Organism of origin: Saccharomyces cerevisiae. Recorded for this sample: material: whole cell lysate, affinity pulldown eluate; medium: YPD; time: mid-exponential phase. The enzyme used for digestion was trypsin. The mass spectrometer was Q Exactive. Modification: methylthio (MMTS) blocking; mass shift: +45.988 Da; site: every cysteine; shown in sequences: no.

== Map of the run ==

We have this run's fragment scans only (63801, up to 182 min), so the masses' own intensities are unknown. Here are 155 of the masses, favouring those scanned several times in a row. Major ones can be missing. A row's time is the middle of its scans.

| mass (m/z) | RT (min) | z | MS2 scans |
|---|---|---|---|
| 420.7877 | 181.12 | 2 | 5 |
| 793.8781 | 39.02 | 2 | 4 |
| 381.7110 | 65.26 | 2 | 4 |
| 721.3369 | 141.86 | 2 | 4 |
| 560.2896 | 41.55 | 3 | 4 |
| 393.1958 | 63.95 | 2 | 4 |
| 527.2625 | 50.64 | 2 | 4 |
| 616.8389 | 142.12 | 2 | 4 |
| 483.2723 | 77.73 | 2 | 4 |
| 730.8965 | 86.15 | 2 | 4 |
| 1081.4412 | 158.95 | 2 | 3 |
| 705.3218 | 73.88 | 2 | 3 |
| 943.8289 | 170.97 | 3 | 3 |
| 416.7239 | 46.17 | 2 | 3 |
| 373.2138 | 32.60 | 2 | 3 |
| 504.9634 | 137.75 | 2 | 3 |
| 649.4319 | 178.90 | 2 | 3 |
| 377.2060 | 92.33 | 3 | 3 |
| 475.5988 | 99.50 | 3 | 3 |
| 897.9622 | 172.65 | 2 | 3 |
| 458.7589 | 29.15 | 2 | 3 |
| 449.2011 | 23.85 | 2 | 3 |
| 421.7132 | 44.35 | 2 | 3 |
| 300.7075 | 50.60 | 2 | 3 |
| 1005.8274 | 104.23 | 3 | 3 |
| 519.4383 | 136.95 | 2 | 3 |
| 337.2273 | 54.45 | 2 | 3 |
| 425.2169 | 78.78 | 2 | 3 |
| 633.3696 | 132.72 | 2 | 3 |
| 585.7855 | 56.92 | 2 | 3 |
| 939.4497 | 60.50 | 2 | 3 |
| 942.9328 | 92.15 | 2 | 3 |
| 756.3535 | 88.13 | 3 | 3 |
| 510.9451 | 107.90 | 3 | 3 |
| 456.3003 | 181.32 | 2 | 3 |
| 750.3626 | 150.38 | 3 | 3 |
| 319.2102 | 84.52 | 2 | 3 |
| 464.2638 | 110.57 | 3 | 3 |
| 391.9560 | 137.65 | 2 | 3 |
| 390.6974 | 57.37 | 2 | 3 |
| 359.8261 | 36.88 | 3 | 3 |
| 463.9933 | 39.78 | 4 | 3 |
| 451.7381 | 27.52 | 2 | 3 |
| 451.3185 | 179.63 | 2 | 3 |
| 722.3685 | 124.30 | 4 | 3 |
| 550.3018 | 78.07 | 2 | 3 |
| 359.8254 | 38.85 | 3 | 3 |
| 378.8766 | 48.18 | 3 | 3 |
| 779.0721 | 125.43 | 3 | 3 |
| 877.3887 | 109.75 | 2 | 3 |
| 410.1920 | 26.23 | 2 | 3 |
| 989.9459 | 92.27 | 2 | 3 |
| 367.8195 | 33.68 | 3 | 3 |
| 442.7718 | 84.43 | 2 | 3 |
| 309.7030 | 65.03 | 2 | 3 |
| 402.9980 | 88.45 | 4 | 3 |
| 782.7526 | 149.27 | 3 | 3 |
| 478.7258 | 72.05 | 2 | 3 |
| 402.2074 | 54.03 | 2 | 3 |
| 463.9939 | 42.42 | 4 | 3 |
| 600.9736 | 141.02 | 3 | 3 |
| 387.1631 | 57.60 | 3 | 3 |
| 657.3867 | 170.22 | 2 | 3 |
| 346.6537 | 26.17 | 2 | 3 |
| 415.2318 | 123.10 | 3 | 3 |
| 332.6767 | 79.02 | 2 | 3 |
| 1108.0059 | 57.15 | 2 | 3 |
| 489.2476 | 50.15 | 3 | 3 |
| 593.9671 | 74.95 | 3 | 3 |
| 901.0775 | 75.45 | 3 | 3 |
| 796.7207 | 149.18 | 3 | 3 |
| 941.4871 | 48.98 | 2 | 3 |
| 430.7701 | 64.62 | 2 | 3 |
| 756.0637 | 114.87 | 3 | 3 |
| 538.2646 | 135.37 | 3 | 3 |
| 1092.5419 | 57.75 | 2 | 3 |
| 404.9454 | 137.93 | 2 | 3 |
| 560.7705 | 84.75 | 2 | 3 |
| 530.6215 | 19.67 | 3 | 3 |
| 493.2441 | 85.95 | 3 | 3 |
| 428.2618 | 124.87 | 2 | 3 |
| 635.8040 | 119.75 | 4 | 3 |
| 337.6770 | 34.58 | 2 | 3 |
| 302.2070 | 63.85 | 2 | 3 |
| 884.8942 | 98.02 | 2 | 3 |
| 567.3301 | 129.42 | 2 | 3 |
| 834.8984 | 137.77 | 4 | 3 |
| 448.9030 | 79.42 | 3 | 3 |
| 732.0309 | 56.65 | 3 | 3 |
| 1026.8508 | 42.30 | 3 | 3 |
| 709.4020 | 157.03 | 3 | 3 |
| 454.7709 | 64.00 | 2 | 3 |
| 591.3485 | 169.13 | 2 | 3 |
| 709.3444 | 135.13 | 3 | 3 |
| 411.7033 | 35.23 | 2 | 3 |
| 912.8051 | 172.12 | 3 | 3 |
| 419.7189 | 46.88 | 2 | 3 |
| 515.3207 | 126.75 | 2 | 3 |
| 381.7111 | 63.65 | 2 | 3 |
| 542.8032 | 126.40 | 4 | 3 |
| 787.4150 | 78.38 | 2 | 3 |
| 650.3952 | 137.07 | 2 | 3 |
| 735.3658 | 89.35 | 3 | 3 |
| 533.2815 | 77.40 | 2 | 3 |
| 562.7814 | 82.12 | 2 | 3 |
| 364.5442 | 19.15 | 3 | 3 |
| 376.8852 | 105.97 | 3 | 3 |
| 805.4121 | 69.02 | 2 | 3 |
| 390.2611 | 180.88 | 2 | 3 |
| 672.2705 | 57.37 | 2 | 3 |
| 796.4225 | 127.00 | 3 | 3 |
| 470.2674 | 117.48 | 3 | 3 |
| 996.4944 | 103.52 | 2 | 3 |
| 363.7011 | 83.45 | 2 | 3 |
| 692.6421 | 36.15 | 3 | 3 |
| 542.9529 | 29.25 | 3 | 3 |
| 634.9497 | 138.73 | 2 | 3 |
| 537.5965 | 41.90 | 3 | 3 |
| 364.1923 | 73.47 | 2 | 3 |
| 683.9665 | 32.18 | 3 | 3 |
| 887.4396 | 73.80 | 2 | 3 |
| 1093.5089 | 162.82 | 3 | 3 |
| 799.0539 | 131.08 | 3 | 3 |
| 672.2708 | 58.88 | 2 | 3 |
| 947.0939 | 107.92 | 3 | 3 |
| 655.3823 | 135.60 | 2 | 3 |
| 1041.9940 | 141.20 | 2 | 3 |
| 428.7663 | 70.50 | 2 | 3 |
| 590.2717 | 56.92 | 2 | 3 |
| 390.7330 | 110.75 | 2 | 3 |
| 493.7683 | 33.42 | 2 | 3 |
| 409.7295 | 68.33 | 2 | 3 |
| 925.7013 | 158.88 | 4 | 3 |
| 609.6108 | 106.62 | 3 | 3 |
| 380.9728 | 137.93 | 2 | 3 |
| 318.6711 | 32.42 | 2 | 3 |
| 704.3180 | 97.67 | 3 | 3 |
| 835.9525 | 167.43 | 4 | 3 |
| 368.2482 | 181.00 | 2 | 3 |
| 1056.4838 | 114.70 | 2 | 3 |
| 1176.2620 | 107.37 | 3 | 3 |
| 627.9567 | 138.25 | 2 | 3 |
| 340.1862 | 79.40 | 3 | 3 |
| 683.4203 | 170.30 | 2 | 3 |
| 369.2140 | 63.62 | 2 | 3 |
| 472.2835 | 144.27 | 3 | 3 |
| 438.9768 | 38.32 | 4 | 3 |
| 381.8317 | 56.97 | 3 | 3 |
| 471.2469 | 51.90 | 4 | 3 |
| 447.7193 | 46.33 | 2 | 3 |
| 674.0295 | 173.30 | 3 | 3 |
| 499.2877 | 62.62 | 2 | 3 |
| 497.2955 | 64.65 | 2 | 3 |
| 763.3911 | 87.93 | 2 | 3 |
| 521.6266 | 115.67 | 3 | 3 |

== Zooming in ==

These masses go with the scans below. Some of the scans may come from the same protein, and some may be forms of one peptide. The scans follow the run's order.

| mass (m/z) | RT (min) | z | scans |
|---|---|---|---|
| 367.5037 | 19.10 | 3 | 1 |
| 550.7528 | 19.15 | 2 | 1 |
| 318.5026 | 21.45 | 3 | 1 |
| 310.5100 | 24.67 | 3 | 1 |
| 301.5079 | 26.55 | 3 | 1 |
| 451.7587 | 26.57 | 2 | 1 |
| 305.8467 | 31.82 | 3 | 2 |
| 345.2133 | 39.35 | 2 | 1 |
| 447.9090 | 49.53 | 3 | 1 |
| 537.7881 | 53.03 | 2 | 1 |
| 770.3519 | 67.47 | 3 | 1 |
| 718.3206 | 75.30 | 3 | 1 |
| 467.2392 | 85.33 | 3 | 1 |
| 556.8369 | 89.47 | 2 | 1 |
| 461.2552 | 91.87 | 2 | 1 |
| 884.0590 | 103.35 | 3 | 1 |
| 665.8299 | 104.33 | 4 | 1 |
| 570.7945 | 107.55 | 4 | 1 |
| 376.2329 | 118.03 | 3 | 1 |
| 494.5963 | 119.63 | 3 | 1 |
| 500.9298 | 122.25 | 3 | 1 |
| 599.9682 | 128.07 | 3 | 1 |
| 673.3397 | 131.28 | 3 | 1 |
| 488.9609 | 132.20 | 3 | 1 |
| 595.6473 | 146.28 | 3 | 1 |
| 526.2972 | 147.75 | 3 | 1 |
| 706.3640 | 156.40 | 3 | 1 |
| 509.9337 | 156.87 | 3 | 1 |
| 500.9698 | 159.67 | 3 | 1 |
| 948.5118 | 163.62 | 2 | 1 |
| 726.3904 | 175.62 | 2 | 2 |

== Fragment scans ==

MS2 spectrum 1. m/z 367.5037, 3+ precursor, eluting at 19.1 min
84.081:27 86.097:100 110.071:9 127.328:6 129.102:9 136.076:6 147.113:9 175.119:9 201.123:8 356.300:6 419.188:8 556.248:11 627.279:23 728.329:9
Rank 1: IDGSTAHEDR
ID confidence: high
From: ISWI chromatin-remodeling complex ATPase ISW1 (ISW1, P38144)
Fragment ions: y1 at 175.12; y3 at 419.19; y4 at 556.25; y5 at 627.28; y6 at 728.33; a2 at 201.12; Imm-L/I at 86.10; Imm-H at 110.07

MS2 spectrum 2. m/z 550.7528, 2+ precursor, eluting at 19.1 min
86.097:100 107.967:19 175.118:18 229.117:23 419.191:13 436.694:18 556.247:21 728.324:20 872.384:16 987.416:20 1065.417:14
The same neutral mass as scan 1, at another charge and at about the same time. Shared peaks include scan 1's y1, y3, y4 and y6.
Rank 1: IDGSTAHEDR
ID confidence: high
From: ISWI chromatin-remodeling complex ATPase ISW1 (ISW1, P38144)
Fragment ions: y1 at 175.12; y3 at 419.19; y4 at 556.25; y6 at 728.32; y8 at 872.38; y8(2+) at 436.69; y9 at 987.42; b2 at 229.12; Imm-L/I at 86.10

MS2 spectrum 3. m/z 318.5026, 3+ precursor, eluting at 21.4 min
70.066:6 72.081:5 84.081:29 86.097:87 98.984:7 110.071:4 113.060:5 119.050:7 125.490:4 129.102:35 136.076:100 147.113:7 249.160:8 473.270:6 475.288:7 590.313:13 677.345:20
Rank 1: YISDAEKK
ID confidence: high
From: Glutathione synthetase GSH2 (GSH2, Q08220)
Fragment ions: y1 at 147.11; y4 at 475.29; y5 at 590.31; y6 at 677.35; y1-18 at 129.10; a2 at 249.16; Imm-K-17 at 84.08; Imm-L/I at 86.10; Imm-Y at 136.08

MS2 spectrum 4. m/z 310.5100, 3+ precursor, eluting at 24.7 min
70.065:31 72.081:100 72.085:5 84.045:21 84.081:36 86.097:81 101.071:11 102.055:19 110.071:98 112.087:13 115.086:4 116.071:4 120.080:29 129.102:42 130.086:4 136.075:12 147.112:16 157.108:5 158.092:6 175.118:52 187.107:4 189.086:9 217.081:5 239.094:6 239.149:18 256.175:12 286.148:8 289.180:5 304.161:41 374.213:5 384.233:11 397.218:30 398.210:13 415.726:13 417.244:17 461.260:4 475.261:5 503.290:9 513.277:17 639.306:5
Rank 1: VRQELER
ID confidence: high
From: Ubiquitin carboxyl-terminal hydrolase 2 (UBP2, Q01476)
Fragment ions: y1 at 175.12; y2 at 304.16; y3 at 417.24; y6(2+) at 415.73; b2 at 256.18; b3 at 384.23; b4 at 513.28; y1-18 at 157.11; y1-17 at 158.09; y2-18 at 286.15; b2-17 at 239.15; b2-17(2+) at 120.08; Imm-V at 72.08; Imm-E-18 at 84.05; Imm-L/I at 86.10; Imm-Q at 101.07; Imm-E at 102.06; Imm-R-17 at 112.09

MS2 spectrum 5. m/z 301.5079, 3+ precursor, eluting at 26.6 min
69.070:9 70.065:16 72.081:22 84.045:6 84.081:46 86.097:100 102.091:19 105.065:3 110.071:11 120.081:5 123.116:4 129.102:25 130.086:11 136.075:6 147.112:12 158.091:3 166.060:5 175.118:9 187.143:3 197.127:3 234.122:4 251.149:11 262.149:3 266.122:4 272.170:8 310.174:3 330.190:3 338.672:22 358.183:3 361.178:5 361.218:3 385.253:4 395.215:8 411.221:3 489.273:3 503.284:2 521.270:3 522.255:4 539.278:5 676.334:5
Rank 1: IIHQTYK
ID confidence: high
From: Mannosyl phosphorylinositol ceramide synthase SUR1 (SUR1, P33300) (or a close relative)
Fragment ions: y1 at 147.11; y2 at 310.17; y3 at 411.22; y4 at 539.28; y5 at 676.33; y5(2+) at 338.67; y6(2+) at 395.22; y1-18 at 129.10; y1-17 at 130.09; y4-18 at 521.27; y4-17 at 522.26; int(IH) at 251.15; int(HQ) at 266.12; Imm-Q-17 at 84.05; Imm-K-17 at 84.08; Imm-L/I at 86.10; Imm-H at 110.07; Imm-Y at 136.08

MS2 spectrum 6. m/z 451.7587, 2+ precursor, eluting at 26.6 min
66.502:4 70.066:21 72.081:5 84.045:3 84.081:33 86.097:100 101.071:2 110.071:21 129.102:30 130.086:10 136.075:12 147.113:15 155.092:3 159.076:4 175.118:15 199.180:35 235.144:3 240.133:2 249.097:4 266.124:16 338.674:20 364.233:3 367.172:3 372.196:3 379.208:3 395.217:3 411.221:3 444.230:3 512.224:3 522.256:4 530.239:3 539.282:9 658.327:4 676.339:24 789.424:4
Same neutral mass as scan 5, in a different charge state and at about the same time. Shared peaks include scan 5's y1, y3, y4, y5, y5(2+) and y6(2+).
Rank 1: IIHQTYK
ID confidence: high
From: Mannosyl phosphorylinositol ceramide synthase SUR1 (SUR1, P33300) (or a close relative)
Fragment ions: y1 at 147.11; y3 at 411.22; y4 at 539.28; y5 at 676.34; y5(2+) at 338.67; y6 at 789.42; y6(2+) at 395.22; b3 at 364.23; y1-18 at 129.10; y1-17 at 130.09; y4-17 at 522.26; y5-18 at 658.33; a2 at 199.18; int(HQ) at 266.12; int(HQT) at 367.17; int(IHQ) at 379.21; int(HQTY) at 530.24; Imm-Q-17 at 84.05; Imm-K-17 at 84.08; Imm-L/I at 86.10; Imm-Q at 101.07; Imm-H at 110.07; Imm-Y at 136.08

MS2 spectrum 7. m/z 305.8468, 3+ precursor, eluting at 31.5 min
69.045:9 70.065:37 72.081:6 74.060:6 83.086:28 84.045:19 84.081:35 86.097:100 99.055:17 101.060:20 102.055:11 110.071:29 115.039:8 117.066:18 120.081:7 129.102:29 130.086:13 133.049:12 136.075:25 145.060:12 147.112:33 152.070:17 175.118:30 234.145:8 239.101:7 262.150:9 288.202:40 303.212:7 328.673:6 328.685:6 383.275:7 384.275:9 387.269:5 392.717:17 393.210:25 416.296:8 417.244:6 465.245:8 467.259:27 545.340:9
Rank 1: QELERLK
ID confidence: low
From: Ubiquitin carboxyl-terminal hydrolase 2 (UBP2, Q01476), if the peptide is right
Fragment ions: y1 at 147.11; y1(2+) at 74.06; y3 at 416.30; y4 at 545.34; b5(2+) at 328.67; y1-18 at 129.10; y1-17 at 130.09; Imm-E-18 at 84.05; Imm-K-17 at 84.08; Imm-L/I at 86.10; Imm-E at 102.06

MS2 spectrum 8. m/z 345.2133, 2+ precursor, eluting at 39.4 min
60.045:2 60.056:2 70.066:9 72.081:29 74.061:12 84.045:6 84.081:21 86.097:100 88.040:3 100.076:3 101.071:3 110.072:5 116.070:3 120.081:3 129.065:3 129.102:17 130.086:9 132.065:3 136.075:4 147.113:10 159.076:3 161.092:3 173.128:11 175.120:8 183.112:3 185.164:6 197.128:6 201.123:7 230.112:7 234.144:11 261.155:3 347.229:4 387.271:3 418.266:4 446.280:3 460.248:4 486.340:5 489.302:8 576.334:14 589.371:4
Rank 1: LSAALSK
ID confidence: fairly high
From: Nucleoporin NUP188 (NUP188, P52593)
Fragment ions: y1 at 147.11; y2 at 234.14; y3 at 347.23; y4 at 418.27; y5 at 489.30; y6 at 576.33; b2 at 201.12; y1-18 at 129.10; y1-17 at 130.09; b2-18 at 183.11; a2 at 173.13; int(SA) at 159.08; int(SAA) at 230.11; Imm-S at 60.05; Imm-K-17 at 84.08; Imm-L/I at 86.10

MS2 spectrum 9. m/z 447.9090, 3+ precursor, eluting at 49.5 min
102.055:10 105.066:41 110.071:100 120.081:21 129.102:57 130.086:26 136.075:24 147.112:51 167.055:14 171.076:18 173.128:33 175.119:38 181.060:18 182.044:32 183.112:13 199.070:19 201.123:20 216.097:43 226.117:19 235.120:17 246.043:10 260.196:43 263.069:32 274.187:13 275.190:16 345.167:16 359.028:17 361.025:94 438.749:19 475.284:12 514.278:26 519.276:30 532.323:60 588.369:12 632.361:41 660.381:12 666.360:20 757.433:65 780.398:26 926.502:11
Rank 1: SQVTSNHLTNLK
ID confidence: high
From: Ubiquitin carboxyl-terminal hydrolase 2 (UBP2, Q01476)
Fragment ions: y1 at 147.11; y2 at 260.20; y4 at 475.28; y5 at 588.37; y8 at 926.50; y9(2+) at 514.28; b2 at 216.10; y1-18 at 129.10; y1-17 at 130.09; b2-17 at 199.07; Imm-H at 110.07

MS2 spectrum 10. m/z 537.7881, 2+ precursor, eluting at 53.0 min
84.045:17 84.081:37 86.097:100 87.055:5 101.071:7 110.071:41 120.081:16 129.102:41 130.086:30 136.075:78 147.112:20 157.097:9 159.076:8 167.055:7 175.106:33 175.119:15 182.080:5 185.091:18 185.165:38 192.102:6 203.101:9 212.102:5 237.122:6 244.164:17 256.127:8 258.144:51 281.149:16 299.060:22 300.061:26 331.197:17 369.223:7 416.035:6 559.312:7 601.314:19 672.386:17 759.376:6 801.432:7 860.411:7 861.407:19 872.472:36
Rank 1: TTAEIEVSPK
ID confidence: high
From: Ribosomal lysine N-methyltransferase 4 (RKM4, Q12504)
Fragment ions: y1 at 147.11; y2 at 244.16; y3 at 331.20; y5 at 559.31; y6 at 672.39; y7 at 801.43; y8 at 872.47; b2 at 203.10; y1-18 at 129.10; y1-17 at 130.09; b2-18 at 185.09; b3-18 at 256.13; a2 at 175.11; Imm-E-18 at 84.05; Imm-K-17 at 84.08; Imm-L/I at 86.10

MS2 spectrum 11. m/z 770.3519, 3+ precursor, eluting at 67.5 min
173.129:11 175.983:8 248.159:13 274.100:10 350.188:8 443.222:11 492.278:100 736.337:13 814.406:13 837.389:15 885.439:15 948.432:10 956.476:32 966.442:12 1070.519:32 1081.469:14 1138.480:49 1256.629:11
Rank 1: RKLDEGDAANTGDETEDPFTK
ID confidence: fairly high
From: Ubiquitin-conjugating enzyme E2 6 (UBC6, P33296)
Fragment ions: y2 at 248.16; y4 at 492.28; y6 at 736.34; y7 at 837.39; y8 at 966.44; y9 at 1081.47; y10 at 1138.48; b6(2+) at 350.19; b7 at 814.41; b8 at 885.44; b8(2+) at 443.22; b9 at 956.48; b10 at 1070.52; y8-18 at 948.43; int(TGD) at 274.10

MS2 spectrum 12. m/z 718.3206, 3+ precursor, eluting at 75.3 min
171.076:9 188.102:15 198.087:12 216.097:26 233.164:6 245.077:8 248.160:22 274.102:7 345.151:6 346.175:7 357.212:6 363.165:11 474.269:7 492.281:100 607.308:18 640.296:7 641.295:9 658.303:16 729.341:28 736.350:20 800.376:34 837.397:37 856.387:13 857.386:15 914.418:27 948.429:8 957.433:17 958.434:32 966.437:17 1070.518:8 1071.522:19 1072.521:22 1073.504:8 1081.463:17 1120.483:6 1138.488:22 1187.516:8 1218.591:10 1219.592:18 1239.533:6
Compared with scan 11, this peptide measures about 156.09 Da lighter. Shared peaks include scan 11's y2, y4, y6, y7, y8, y9 and y10. Shifted by that mass: that scan's b7 to 658.30 (b6 here), b8 to 729.34 (b7 here), b9 to 800.38 (b8 here), b10 to 914.42 (b9 here).
Rank 1: KLDEGDAANTGDETEDPFTK
ID confidence: high
From: Ubiquitin-conjugating enzyme E2 6 (UBC6, P33296)
Fragment ions: y2 at 248.16; y4 at 492.28; y5 at 607.31; y6 at 736.35; y7 at 837.40; y8 at 966.44; y9 at 1081.46; y10 at 1138.49; y11 at 1239.53; b3 at 357.21; b6 at 658.30; b7 at 729.34; b8 at 800.38; b9 at 914.42; b12 at 1187.52; y4-18 at 474.27; y8-18 at 948.43; y10-18 at 1120.48; b6-18 at 640.30; int(NT-28) at 188.10; int(NT-18) at 198.09; int(NT) at 216.10; int(DE) at 245.08; int(TGD) at 274.10; int(PFT) at 346.18

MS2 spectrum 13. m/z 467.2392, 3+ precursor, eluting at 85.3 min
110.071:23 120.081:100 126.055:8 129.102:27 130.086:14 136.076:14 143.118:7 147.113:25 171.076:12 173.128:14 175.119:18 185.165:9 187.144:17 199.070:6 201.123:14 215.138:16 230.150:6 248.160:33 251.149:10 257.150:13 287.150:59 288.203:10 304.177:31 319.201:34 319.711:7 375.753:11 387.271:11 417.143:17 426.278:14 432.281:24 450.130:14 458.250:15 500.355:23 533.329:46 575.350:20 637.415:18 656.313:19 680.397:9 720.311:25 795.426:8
Rank 1: FRPGM[+15.9949]DFTLATK
ID confidence: high
From: Prolyl 3,4-dihydroxylase TPA1 (TPA1, P40032)
Fragment ions: y1 at 147.11; y2 at 248.16; y3 at 319.20; y4 at 432.28; y5 at 533.33; y6 at 680.40; y7 at 795.43; b2 at 304.18; b4 at 458.25; b6 at 720.31; y1-18 at 129.10; y1-17 at 130.09; y2-18 at 230.15; b2-17 at 287.15; b6-64 at 656.31; int(TL-28) at 187.14; int(TL) at 215.14; int(PGM[+15.9949]D) at 417.14; Imm-F at 120.08

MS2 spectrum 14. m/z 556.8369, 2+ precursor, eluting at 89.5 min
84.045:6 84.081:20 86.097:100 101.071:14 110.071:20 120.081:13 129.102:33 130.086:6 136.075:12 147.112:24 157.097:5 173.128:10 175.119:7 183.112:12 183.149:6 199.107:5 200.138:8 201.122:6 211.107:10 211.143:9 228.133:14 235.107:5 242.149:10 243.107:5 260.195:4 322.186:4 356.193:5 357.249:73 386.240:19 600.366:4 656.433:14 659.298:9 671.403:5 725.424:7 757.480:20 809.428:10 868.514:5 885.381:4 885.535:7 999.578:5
Rank 1: LNQTVSIPLK
ID confidence: high
From: Fe-S cluster assembly protein DRE2 (DRE2, P36152)
Fragment ions: y1 at 147.11; y2 at 260.20; y3 at 357.25; y6 at 656.43; y7 at 757.48; y8 at 885.54; y9 at 999.58; b2 at 228.13; b3 at 356.19; y1-18 at 129.10; y1-17 at 130.09; y8-17 at 868.51; b2-17 at 211.11; a2 at 200.14; int(TV-28) at 173.13; int(TV-18) at 183.11; int(IP-28) at 183.15; int(TV) at 201.12; int(IP) at 211.14; int(NQ) at 243.11; Imm-Q-17 at 84.05; Imm-K-17 at 84.08; Imm-L/I at 86.10; Imm-Q at 101.07

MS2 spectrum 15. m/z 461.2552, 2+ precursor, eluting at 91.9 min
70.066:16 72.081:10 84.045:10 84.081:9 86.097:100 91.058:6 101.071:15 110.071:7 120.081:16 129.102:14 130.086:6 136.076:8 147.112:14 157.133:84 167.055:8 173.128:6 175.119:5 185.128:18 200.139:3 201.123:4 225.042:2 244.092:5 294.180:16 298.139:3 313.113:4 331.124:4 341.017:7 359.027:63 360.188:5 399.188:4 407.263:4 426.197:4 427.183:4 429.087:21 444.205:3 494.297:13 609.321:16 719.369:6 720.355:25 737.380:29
Rank 1: ALQDSLFK
ID confidence: high
From: Nucleoporin NUP188 (NUP188, P52593)
Fragment ions: y1 at 147.11; y2 at 294.18; y3 at 407.26; y4 at 494.30; y5 at 609.32; y6 at 737.38; b2 at 185.13; y1-18 at 129.10; y1-17 at 130.09; y6-18 at 719.37; y6-17 at 720.36; y6-18(2+) at 360.19; a2 at 157.13; int(SL-28) at 173.13; int(SL) at 201.12; int(QD) at 244.09; int(QDS-18) at 313.11; int(QDS) at 331.12; int(LQDS) at 444.21; Imm-Q-17 at 84.05; Imm-K-17 at 84.08; Imm-L/I at 86.10; Imm-Q at 101.07; Imm-F at 120.08

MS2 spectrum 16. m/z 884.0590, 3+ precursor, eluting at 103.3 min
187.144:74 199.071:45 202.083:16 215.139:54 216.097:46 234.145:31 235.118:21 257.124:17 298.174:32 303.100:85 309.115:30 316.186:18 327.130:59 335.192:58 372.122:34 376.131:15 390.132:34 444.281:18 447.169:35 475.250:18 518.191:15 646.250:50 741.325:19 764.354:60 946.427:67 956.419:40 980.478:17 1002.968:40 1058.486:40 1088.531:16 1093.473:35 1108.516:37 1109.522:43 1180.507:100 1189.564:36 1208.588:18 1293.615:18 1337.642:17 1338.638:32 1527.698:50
Rank 1: [+42.0106]-MESQQLSNYPHISHGSACASVTSK
ID confidence: high
From: Transposon Ty1-PR2 Gag-Pol polyprotein (TY1B-PR2, P0C2J0) (or a close relative)
Fragment ions: y2 at 234.15; y3 at 335.19; y7 at 741.33; y10 at 956.42; y11 at 1093.47; y12 at 1180.51; y15 at 1527.70; y15(2+) at 764.35; y18(2+) at 946.43; y19(2+) at 1002.97; b2 at 303.10; b3 at 390.13; b4 at 518.19; b5 at 646.25; y20-17(2+) at 1058.49; b3-18 at 372.12; int(SN) at 202.08; int(SQ) at 216.10; int(PH) at 235.12; int(QQ) at 257.12

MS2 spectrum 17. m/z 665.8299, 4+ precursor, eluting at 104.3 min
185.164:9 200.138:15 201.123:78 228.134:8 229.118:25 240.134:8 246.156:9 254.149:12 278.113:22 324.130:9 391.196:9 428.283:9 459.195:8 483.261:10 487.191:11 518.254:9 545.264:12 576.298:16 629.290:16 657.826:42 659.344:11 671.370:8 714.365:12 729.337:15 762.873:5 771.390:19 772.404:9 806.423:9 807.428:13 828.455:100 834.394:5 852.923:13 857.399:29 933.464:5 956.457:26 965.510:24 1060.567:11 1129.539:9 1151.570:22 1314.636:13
Rank 1: DIEKNEQVYNIYGEHPNSELLR
ID confidence: fairly high
From: Ribosomal lysine N-methyltransferase 4 (RKM4, Q12504)
Fragment ions: y7 at 828.46; y8 at 965.51; y8(2+) at 483.26; y10 at 1151.57; y10(2+) at 576.30; y11 at 1314.64; y11(2+) at 657.83; y12(2+) at 714.37; y13(2+) at 771.39; y14(2+) at 852.92; b2 at 229.12; b6 at 729.34; b7 at 857.40; b8 at 956.46; y13-17(2+) at 762.87; a2 at 201.12; int(QV-28) at 200.14; int(QV) at 228.13; int(YN) at 278.11; int(GEH) at 324.13; int(QVY) at 391.20; int(YGEH) at 487.19

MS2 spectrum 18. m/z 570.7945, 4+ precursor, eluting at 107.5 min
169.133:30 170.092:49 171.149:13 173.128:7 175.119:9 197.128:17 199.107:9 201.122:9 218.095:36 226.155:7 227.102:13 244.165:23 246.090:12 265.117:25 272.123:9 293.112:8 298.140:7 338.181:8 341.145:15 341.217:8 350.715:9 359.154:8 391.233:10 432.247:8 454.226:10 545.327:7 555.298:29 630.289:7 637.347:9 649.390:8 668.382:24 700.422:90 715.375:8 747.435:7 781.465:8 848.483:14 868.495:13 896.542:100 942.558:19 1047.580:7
Rank 1: YETVHYLTPEAQTDIKFPK
ID confidence: fairly high
From: Fe-S cluster assembly protein DRE2 (DRE2, P36152)
Fragment ions: y2 at 244.17; y3 at 391.23; y6 at 747.44; y7 at 848.48; y9 at 1047.58; y11(2+) at 637.35; b2 at 293.11; b5 at 630.29; y2-18 at 226.16; a2 at 265.12

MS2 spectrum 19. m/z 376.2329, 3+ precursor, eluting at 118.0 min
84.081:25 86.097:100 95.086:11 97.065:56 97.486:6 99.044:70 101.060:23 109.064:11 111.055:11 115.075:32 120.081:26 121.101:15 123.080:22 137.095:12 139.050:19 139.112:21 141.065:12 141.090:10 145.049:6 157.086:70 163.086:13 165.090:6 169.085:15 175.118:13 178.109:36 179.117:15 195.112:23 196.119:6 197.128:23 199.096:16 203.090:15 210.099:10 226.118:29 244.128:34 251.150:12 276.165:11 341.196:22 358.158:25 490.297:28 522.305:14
Rank 1: KFVFLLTTR with an M+2 precursor
ID confidence: very low
From: ISWI chromatin-remodeling complex ATPase ISW1 (ISW1, P38144) (or a close relative), if the peptide is right
Fragment ions: y1 at 175.12; y4 at 490.30; b2 at 276.17; b4 at 522.31; b3-18(2+) at 179.12; Imm-K-17 at 84.08; Imm-L/I at 86.10; Imm-F at 120.08

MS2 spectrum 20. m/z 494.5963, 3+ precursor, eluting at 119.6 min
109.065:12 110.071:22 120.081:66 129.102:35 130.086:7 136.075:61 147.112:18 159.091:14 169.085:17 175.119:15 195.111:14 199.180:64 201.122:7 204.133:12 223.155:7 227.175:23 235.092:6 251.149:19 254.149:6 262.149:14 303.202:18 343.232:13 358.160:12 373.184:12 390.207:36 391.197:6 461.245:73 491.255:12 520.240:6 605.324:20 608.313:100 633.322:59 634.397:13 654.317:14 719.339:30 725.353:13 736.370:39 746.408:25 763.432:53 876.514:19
Rank 1: KFDELLQFAQSR
ID confidence: high
From: Vacuolar protein sorting-associated protein 16 (VPS16, Q03308)
Fragment ions: y1 at 175.12; y2 at 262.15; y3 at 390.21; y4 at 461.25; y5 at 608.31; y6 at 736.37; b3 at 391.20; b4 at 520.24; b5 at 633.32; b6 at 746.41; y6-17 at 719.34; b3-18 at 373.18; a5 at 605.32; int(LL-28) at 199.18; int(LL) at 227.18; int(DEL) at 358.16; Imm-F at 120.08

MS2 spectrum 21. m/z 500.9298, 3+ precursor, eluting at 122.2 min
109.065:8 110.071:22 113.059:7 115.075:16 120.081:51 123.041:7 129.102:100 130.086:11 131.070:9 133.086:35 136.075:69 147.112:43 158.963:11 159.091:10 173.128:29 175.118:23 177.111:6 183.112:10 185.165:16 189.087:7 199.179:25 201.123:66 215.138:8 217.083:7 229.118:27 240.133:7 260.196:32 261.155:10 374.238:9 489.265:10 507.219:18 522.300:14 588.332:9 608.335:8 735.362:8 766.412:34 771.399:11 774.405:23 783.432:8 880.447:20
Rank 1: LSEYKNPFFDLK
ID confidence: high
From: ISWI chromatin-remodeling complex ATPase ISW1 (ISW1, P38144)
Fragment ions: y1 at 147.11; y2 at 260.20; y6 at 766.41; y7 at 880.45; b2 at 201.12; b6 at 735.36; y1-18 at 129.10; y1-17 at 130.09; b2-18 at 183.11; a2 at 173.13; int(SE-28) at 189.09; int(SE) at 217.08; int(DL) at 229.12; int(PFFD) at 507.22; Imm-F at 120.08; Imm-Y at 136.08

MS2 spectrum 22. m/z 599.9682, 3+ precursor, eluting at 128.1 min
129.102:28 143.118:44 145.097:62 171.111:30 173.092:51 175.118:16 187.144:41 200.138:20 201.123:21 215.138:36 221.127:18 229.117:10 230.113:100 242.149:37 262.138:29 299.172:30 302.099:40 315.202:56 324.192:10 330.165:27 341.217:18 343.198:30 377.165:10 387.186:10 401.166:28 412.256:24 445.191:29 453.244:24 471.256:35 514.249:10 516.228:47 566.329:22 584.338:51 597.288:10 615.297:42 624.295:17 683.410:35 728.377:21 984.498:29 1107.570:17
Rank 1: LTFDDVNDKLFIDDK
ID confidence: medium
From: Glutathione synthetase GSH2 (GSH2, Q08220), if the peptide is right
Fragment ions: y2 at 262.14; y3 at 377.17; y9 at 1107.57; b2 at 215.14; y1-18 at 129.10; b9-17(2+) at 516.23; a2 at 187.14

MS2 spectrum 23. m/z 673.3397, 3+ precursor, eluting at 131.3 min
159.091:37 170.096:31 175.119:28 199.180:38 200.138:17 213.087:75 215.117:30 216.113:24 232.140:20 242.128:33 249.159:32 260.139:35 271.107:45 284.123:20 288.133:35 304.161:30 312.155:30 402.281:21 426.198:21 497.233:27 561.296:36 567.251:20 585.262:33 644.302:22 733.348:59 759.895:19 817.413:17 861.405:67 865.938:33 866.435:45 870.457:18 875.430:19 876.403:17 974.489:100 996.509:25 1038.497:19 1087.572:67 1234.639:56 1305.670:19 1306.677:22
Rank 1: WTPDVNAFILQGDKEER
ID confidence: high
From: ISWI chromatin-remodeling complex ATPase ISW1 (ISW1, P38144)
Fragment ions: y1 at 175.12; y2 at 304.16; y4 at 561.30; y6 at 733.35; y7 at 861.41; y8 at 974.49; y9 at 1087.57; y10 at 1234.64; y11 at 1305.67; y13(2+) at 759.90; y14(2+) at 817.41; y15(2+) at 865.94; b2 at 288.13; a2 at 260.14; int(PD) at 213.09; int(PDV) at 312.16; int(PDVN) at 426.20; int(PDVNA) at 497.23; int(PDVNAF) at 644.30; Imm-W at 159.09; y15(2+) M+1 at 866.44; y11 M+1 at 1306.68

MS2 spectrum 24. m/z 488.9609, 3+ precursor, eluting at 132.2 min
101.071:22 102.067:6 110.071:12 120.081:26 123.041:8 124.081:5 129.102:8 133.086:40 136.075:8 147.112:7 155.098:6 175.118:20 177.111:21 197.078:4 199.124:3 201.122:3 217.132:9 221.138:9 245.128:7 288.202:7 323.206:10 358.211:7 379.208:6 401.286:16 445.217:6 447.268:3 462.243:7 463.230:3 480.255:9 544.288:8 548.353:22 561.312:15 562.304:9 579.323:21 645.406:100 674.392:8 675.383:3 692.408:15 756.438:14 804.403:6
Rank 1: QLHTVLQPFLLR
ID confidence: high
From: ISWI chromatin-remodeling complex ATPase ISW1 (ISW1, P38144)
Fragment ions: y1 at 175.12; y2 at 288.20; y3 at 401.29; y4 at 548.35; y5 at 645.41; y5(2+) at 323.21; b3 at 379.21; b4 at 480.26; b5 at 579.32; b6 at 692.41; y6-17 at 756.44; b4-18 at 462.24; b4-17 at 463.23; b5-18 at 561.31; b6-18 at 674.39; b6-17 at 675.38; a1 at 101.07; int(TV) at 201.12; int(PF-28) at 217.13; int(PF) at 245.13; int(PFL) at 358.21; Imm-H at 110.07; Imm-F at 120.08

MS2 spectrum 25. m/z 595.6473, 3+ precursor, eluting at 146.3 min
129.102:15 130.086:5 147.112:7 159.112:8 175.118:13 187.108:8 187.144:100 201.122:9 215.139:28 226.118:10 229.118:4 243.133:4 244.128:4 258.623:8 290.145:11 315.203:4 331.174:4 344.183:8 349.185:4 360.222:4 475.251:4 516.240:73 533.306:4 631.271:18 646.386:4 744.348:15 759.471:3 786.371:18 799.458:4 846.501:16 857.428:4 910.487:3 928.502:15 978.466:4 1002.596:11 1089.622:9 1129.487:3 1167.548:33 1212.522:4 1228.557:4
Rank 1: EKVISLEEILDPEDR
ID confidence: high
From: Ubiquitin-conjugating enzyme E2 6 (UBC6, P33296)
Fragment ions: y1 at 175.12; y2 at 290.15; y4 at 516.24; y4(2+) at 258.62; y5 at 631.27; y6 at 744.35; y7 at 857.43; b7 at 799.46; b8 at 928.50; b8-18 at 910.49

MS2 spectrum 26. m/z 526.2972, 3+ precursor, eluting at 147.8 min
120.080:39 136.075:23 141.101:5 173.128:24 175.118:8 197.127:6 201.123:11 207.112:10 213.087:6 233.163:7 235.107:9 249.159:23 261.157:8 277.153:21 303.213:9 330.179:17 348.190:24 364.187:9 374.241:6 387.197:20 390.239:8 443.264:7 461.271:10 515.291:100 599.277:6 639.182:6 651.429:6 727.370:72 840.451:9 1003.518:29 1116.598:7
Rank 1: ISFILYLPDPDRK
ID confidence: high
From: Prolyl 3,4-dihydroxylase TPA1 (TPA1, P40032)
Fragment ions: y2 at 303.21; y4 at 515.29; y6 at 727.37; y6(2+) at 364.19; y7 at 840.45; y8 at 1003.52; y9 at 1116.60; b2 at 201.12; b3 at 348.19; b4 at 461.27; b3-18 at 330.18; b4-18 at 443.26; a2 at 173.13; int(SF-28) at 207.11; int(PD) at 213.09; int(FI-28) at 233.16; int(SF) at 235.11; int(LY-28) at 249.16; int(FI) at 261.16; int(LY) at 277.15; int(FIL) at 374.24; int(ILY) at 390.24; Imm-F at 120.08; Imm-Y at 136.08

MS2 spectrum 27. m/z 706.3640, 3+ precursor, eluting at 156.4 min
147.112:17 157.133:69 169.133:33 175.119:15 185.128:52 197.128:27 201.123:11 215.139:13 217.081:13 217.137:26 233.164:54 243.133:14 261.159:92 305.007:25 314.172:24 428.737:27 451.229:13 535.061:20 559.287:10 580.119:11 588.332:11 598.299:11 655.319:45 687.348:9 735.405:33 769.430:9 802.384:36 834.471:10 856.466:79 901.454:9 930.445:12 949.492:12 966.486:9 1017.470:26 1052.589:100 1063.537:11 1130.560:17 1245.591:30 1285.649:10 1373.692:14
Rank 1: ADSKDALLSMIQHGAADVFK
ID confidence: low
From: ISWI chromatin-remodeling complex ATPase ISW1 (ISW1, P38144), if the peptide is right
Fragment ions: y1 at 147.11; y3(2+) at 197.13; b9 at 901.45; b9(2+) at 451.23; y12-18 at 1285.65

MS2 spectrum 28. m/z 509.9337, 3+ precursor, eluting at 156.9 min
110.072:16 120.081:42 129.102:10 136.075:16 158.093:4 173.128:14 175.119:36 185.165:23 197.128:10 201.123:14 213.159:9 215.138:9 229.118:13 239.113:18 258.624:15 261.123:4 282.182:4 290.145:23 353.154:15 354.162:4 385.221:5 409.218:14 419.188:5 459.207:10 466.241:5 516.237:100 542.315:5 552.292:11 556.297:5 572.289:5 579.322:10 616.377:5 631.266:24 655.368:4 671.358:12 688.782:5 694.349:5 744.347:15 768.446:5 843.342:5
Compared with scan 25, the neutral mass is about 257.14 Da lighter. The peaks in common include scan 25's y1, y2, y4, y4(2+), y5 and y6. Moved by the same mass: scan 25's b7 to 542.32 (b5 here), b8 to 671.36 (b6 here).
Rank 1: VISLEEILDPEDR
ID confidence: high
From: Ubiquitin-conjugating enzyme E2 6 (UBC6, P33296)
Fragment ions: y1 at 175.12; y2 at 290.15; y3 at 419.19; y4 at 516.24; y4(2+) at 258.62; y5 at 631.27; y6 at 744.35; b2 at 213.16; b5 at 542.32; b6 at 671.36; y1-17 at 158.09; b3-18 at 282.18; a2 at 185.17; int(IS-28) at 173.13; int(IS) at 201.12; int(LD) at 229.12; int(SLEE) at 459.21

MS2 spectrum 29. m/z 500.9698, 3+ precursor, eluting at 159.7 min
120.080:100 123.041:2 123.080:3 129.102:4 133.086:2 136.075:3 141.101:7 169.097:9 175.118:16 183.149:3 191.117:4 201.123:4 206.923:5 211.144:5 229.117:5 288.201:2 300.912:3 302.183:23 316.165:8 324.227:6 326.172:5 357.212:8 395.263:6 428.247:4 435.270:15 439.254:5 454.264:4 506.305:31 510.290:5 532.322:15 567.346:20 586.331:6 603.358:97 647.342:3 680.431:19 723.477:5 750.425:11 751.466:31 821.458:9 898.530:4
Rank 1: KLDPLLAFPAFLR
ID confidence: high
From: Mannosyl phosphorylinositol ceramide synthase SUR1 (SUR1, P33300)
Fragment ions: y1 at 175.12; y2 at 288.20; y3 at 435.27; y4 at 506.31; y5 at 603.36; y5(2+) at 302.18; y6 at 750.43; y7 at 821.46; b3 at 357.21; b4 at 454.26; b5 at 567.35; b6 at 680.43; b7 at 751.47; b8 at 898.53; y5-17 at 586.33; a7 at 723.48; int(PA-28) at 141.10; int(PA) at 169.10; int(PL-28) at 183.15; int(LD-28) at 201.12; int(PL) at 211.14; int(LD) at 229.12; int(AFP) at 316.17; int(PLL) at 324.23; int(LDP) at 326.17; int(PLLA) at 395.26; int(LDPL) at 439.25; Imm-F at 120.08

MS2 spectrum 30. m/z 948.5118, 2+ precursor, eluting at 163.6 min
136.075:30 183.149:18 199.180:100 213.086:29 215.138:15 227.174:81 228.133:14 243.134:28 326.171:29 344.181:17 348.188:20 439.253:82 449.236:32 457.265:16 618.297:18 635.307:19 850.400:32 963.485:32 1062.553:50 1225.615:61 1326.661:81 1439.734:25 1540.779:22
Rank 1: LLETITYVLNTWTNSK
ID confidence: high
From: Nucleoporin NUP188 (NUP188, P52593)
Fragment ions: y3 at 348.19; y4 at 449.24; y5 at 635.31; y7 at 850.40; y8 at 963.49; y9 at 1062.55; y10 at 1225.62; y11 at 1326.66; y12 at 1439.73; y13 at 1540.78; b2 at 227.17; b4 at 457.27; b4-18 at 439.25; a2 at 199.18; int(TI) at 215.14; int(LN) at 228.13; int(LE) at 243.13; int(LET-18) at 326.17; int(LET) at 344.18; Imm-Y at 136.08

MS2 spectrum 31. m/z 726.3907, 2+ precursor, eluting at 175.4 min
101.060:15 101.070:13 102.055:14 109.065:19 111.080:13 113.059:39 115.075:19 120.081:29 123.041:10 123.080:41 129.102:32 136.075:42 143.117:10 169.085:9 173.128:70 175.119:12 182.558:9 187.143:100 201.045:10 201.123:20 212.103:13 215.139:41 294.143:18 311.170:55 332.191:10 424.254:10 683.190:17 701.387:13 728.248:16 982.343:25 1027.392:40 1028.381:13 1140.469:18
Rank 1: unassigned

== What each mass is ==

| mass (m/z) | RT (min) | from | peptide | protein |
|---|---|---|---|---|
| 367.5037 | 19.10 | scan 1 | IDGSTAHEDR | ISW1 |
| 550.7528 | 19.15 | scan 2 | IDGSTAHEDR | ISW1 |
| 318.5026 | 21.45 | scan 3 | YISDAEKK | GSH2 |
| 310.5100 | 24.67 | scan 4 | VRQELER | UBP2 |
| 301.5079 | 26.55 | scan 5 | IIHQTYK | SUR1 (or a close relative) |
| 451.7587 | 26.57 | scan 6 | IIHQTYK | SUR1 (or a close relative) |
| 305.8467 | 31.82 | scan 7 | QELERLK (uncertain) | UBP2, if the peptide is right |
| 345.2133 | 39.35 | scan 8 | LSAALSK | NUP188 |
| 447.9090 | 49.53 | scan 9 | SQVTSNHLTNLK | UBP2 |
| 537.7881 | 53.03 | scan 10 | TTAEIEVSPK | RKM4 |
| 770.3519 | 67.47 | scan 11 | RKLDEGDAANTGDETEDPFTK | UBC6 |
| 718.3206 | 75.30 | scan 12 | KLDEGDAANTGDETEDPFTK | UBC6 |
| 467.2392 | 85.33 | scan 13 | FRPGM[+15.9949]DFTLATK | TPA1 |
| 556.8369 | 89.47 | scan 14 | LNQTVSIPLK | DRE2 |
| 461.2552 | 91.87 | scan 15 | ALQDSLFK | NUP188 |
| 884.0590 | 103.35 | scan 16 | [+42.0106]-MESQQLSNYPHISHGSACASVTSK | TY1B-PR2 (or a close relative) |
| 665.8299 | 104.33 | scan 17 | DIEKNEQVYNIYGEHPNSELLR | RKM4 |
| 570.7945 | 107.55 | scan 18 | YETVHYLTPEAQTDIKFPK | DRE2 |
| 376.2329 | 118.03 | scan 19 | KFVFLLTTR with an M+2 precursor (only a guess) | ISW1 (or a close relative), if the peptide is right |
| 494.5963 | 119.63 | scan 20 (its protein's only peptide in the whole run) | KFDELLQFAQSR | VPS16 (rests on one peptide) |
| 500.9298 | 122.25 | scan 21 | LSEYKNPFFDLK | ISW1 |
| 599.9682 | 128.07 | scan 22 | LTFDDVNDKLFIDDK (uncertain) | GSH2, if the peptide is right |
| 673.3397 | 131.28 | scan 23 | WTPDVNAFILQGDKEER | ISW1 |
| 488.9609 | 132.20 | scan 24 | QLHTVLQPFLLR | ISW1 |
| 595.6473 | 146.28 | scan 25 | EKVISLEEILDPEDR | UBC6 |
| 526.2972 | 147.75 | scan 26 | ISFILYLPDPDRK | TPA1 |
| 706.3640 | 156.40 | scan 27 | ADSKDALLSMIQHGAADVFK (only a guess) | ISW1, if the peptide is right |
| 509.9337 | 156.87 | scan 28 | VISLEEILDPEDR | UBC6 |
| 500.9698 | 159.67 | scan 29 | KLDPLLAFPAFLR | SUR1 |
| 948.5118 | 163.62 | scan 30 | LLETITYVLNTWTNSK | NUP188 |
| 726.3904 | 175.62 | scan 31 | not assigned | - |

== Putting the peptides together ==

- Scans 1, 2, 21, 23 and 24: 4 peptides of ISWI chromatin-remodeling complex ATPase ISW1 (ISW1, P38144). These scans cover residues 267-283, 400-411, 548-557 and 968-979 of its 1129 residues. Scans 19 and 27 may belong here too.
- Scans 4 and 9: 2 peptides of Ubiquitin carboxyl-terminal hydrolase 2 (UBP2, Q01476). These scans cover residues 187-193 and 547-558 of its 1272 residues. Scan 7 may belong here too.
- Scans 5, 6 and 29: 2 peptides of Mannosyl phosphorylinositol ceramide synthase SUR1 (SUR1, P33300). These scans cover residues 58-64 and 146-158 of its 382 residues. 1 of the peptides could also come from a close relative.
- Scans 8, 15 and 30: 3 peptides of Nucleoporin NUP188 (NUP188, P52593). These scans cover residues 1016-1031, 1598-1604 and 1646-1653 of its 1655 residues.
- Scans 10 and 17: 2 peptides of Ribosomal lysine N-methyltransferase 4 (RKM4, Q12504). These scans cover residues 17-26 and 253-274 of its 494 residues.
- Scans 11, 12, 25 and 28: 4 peptides of Ubiquitin-conjugating enzyme E2 6 (UBC6, P33296). These scans cover residues 168-188 and 192-206 of its 250 residues.
- Scans 13 and 26: 2 peptides of Prolyl 3,4-dihydroxylase TPA1 (TPA1, P40032). These scans cover residues 168-180 and 505-516 of its 644 residues.
- Scans 14 and 18: 2 peptides of Fe-S cluster assembly protein DRE2 (DRE2, P36152). These scans cover residues 57-75 and 125-134 of its 348 residues.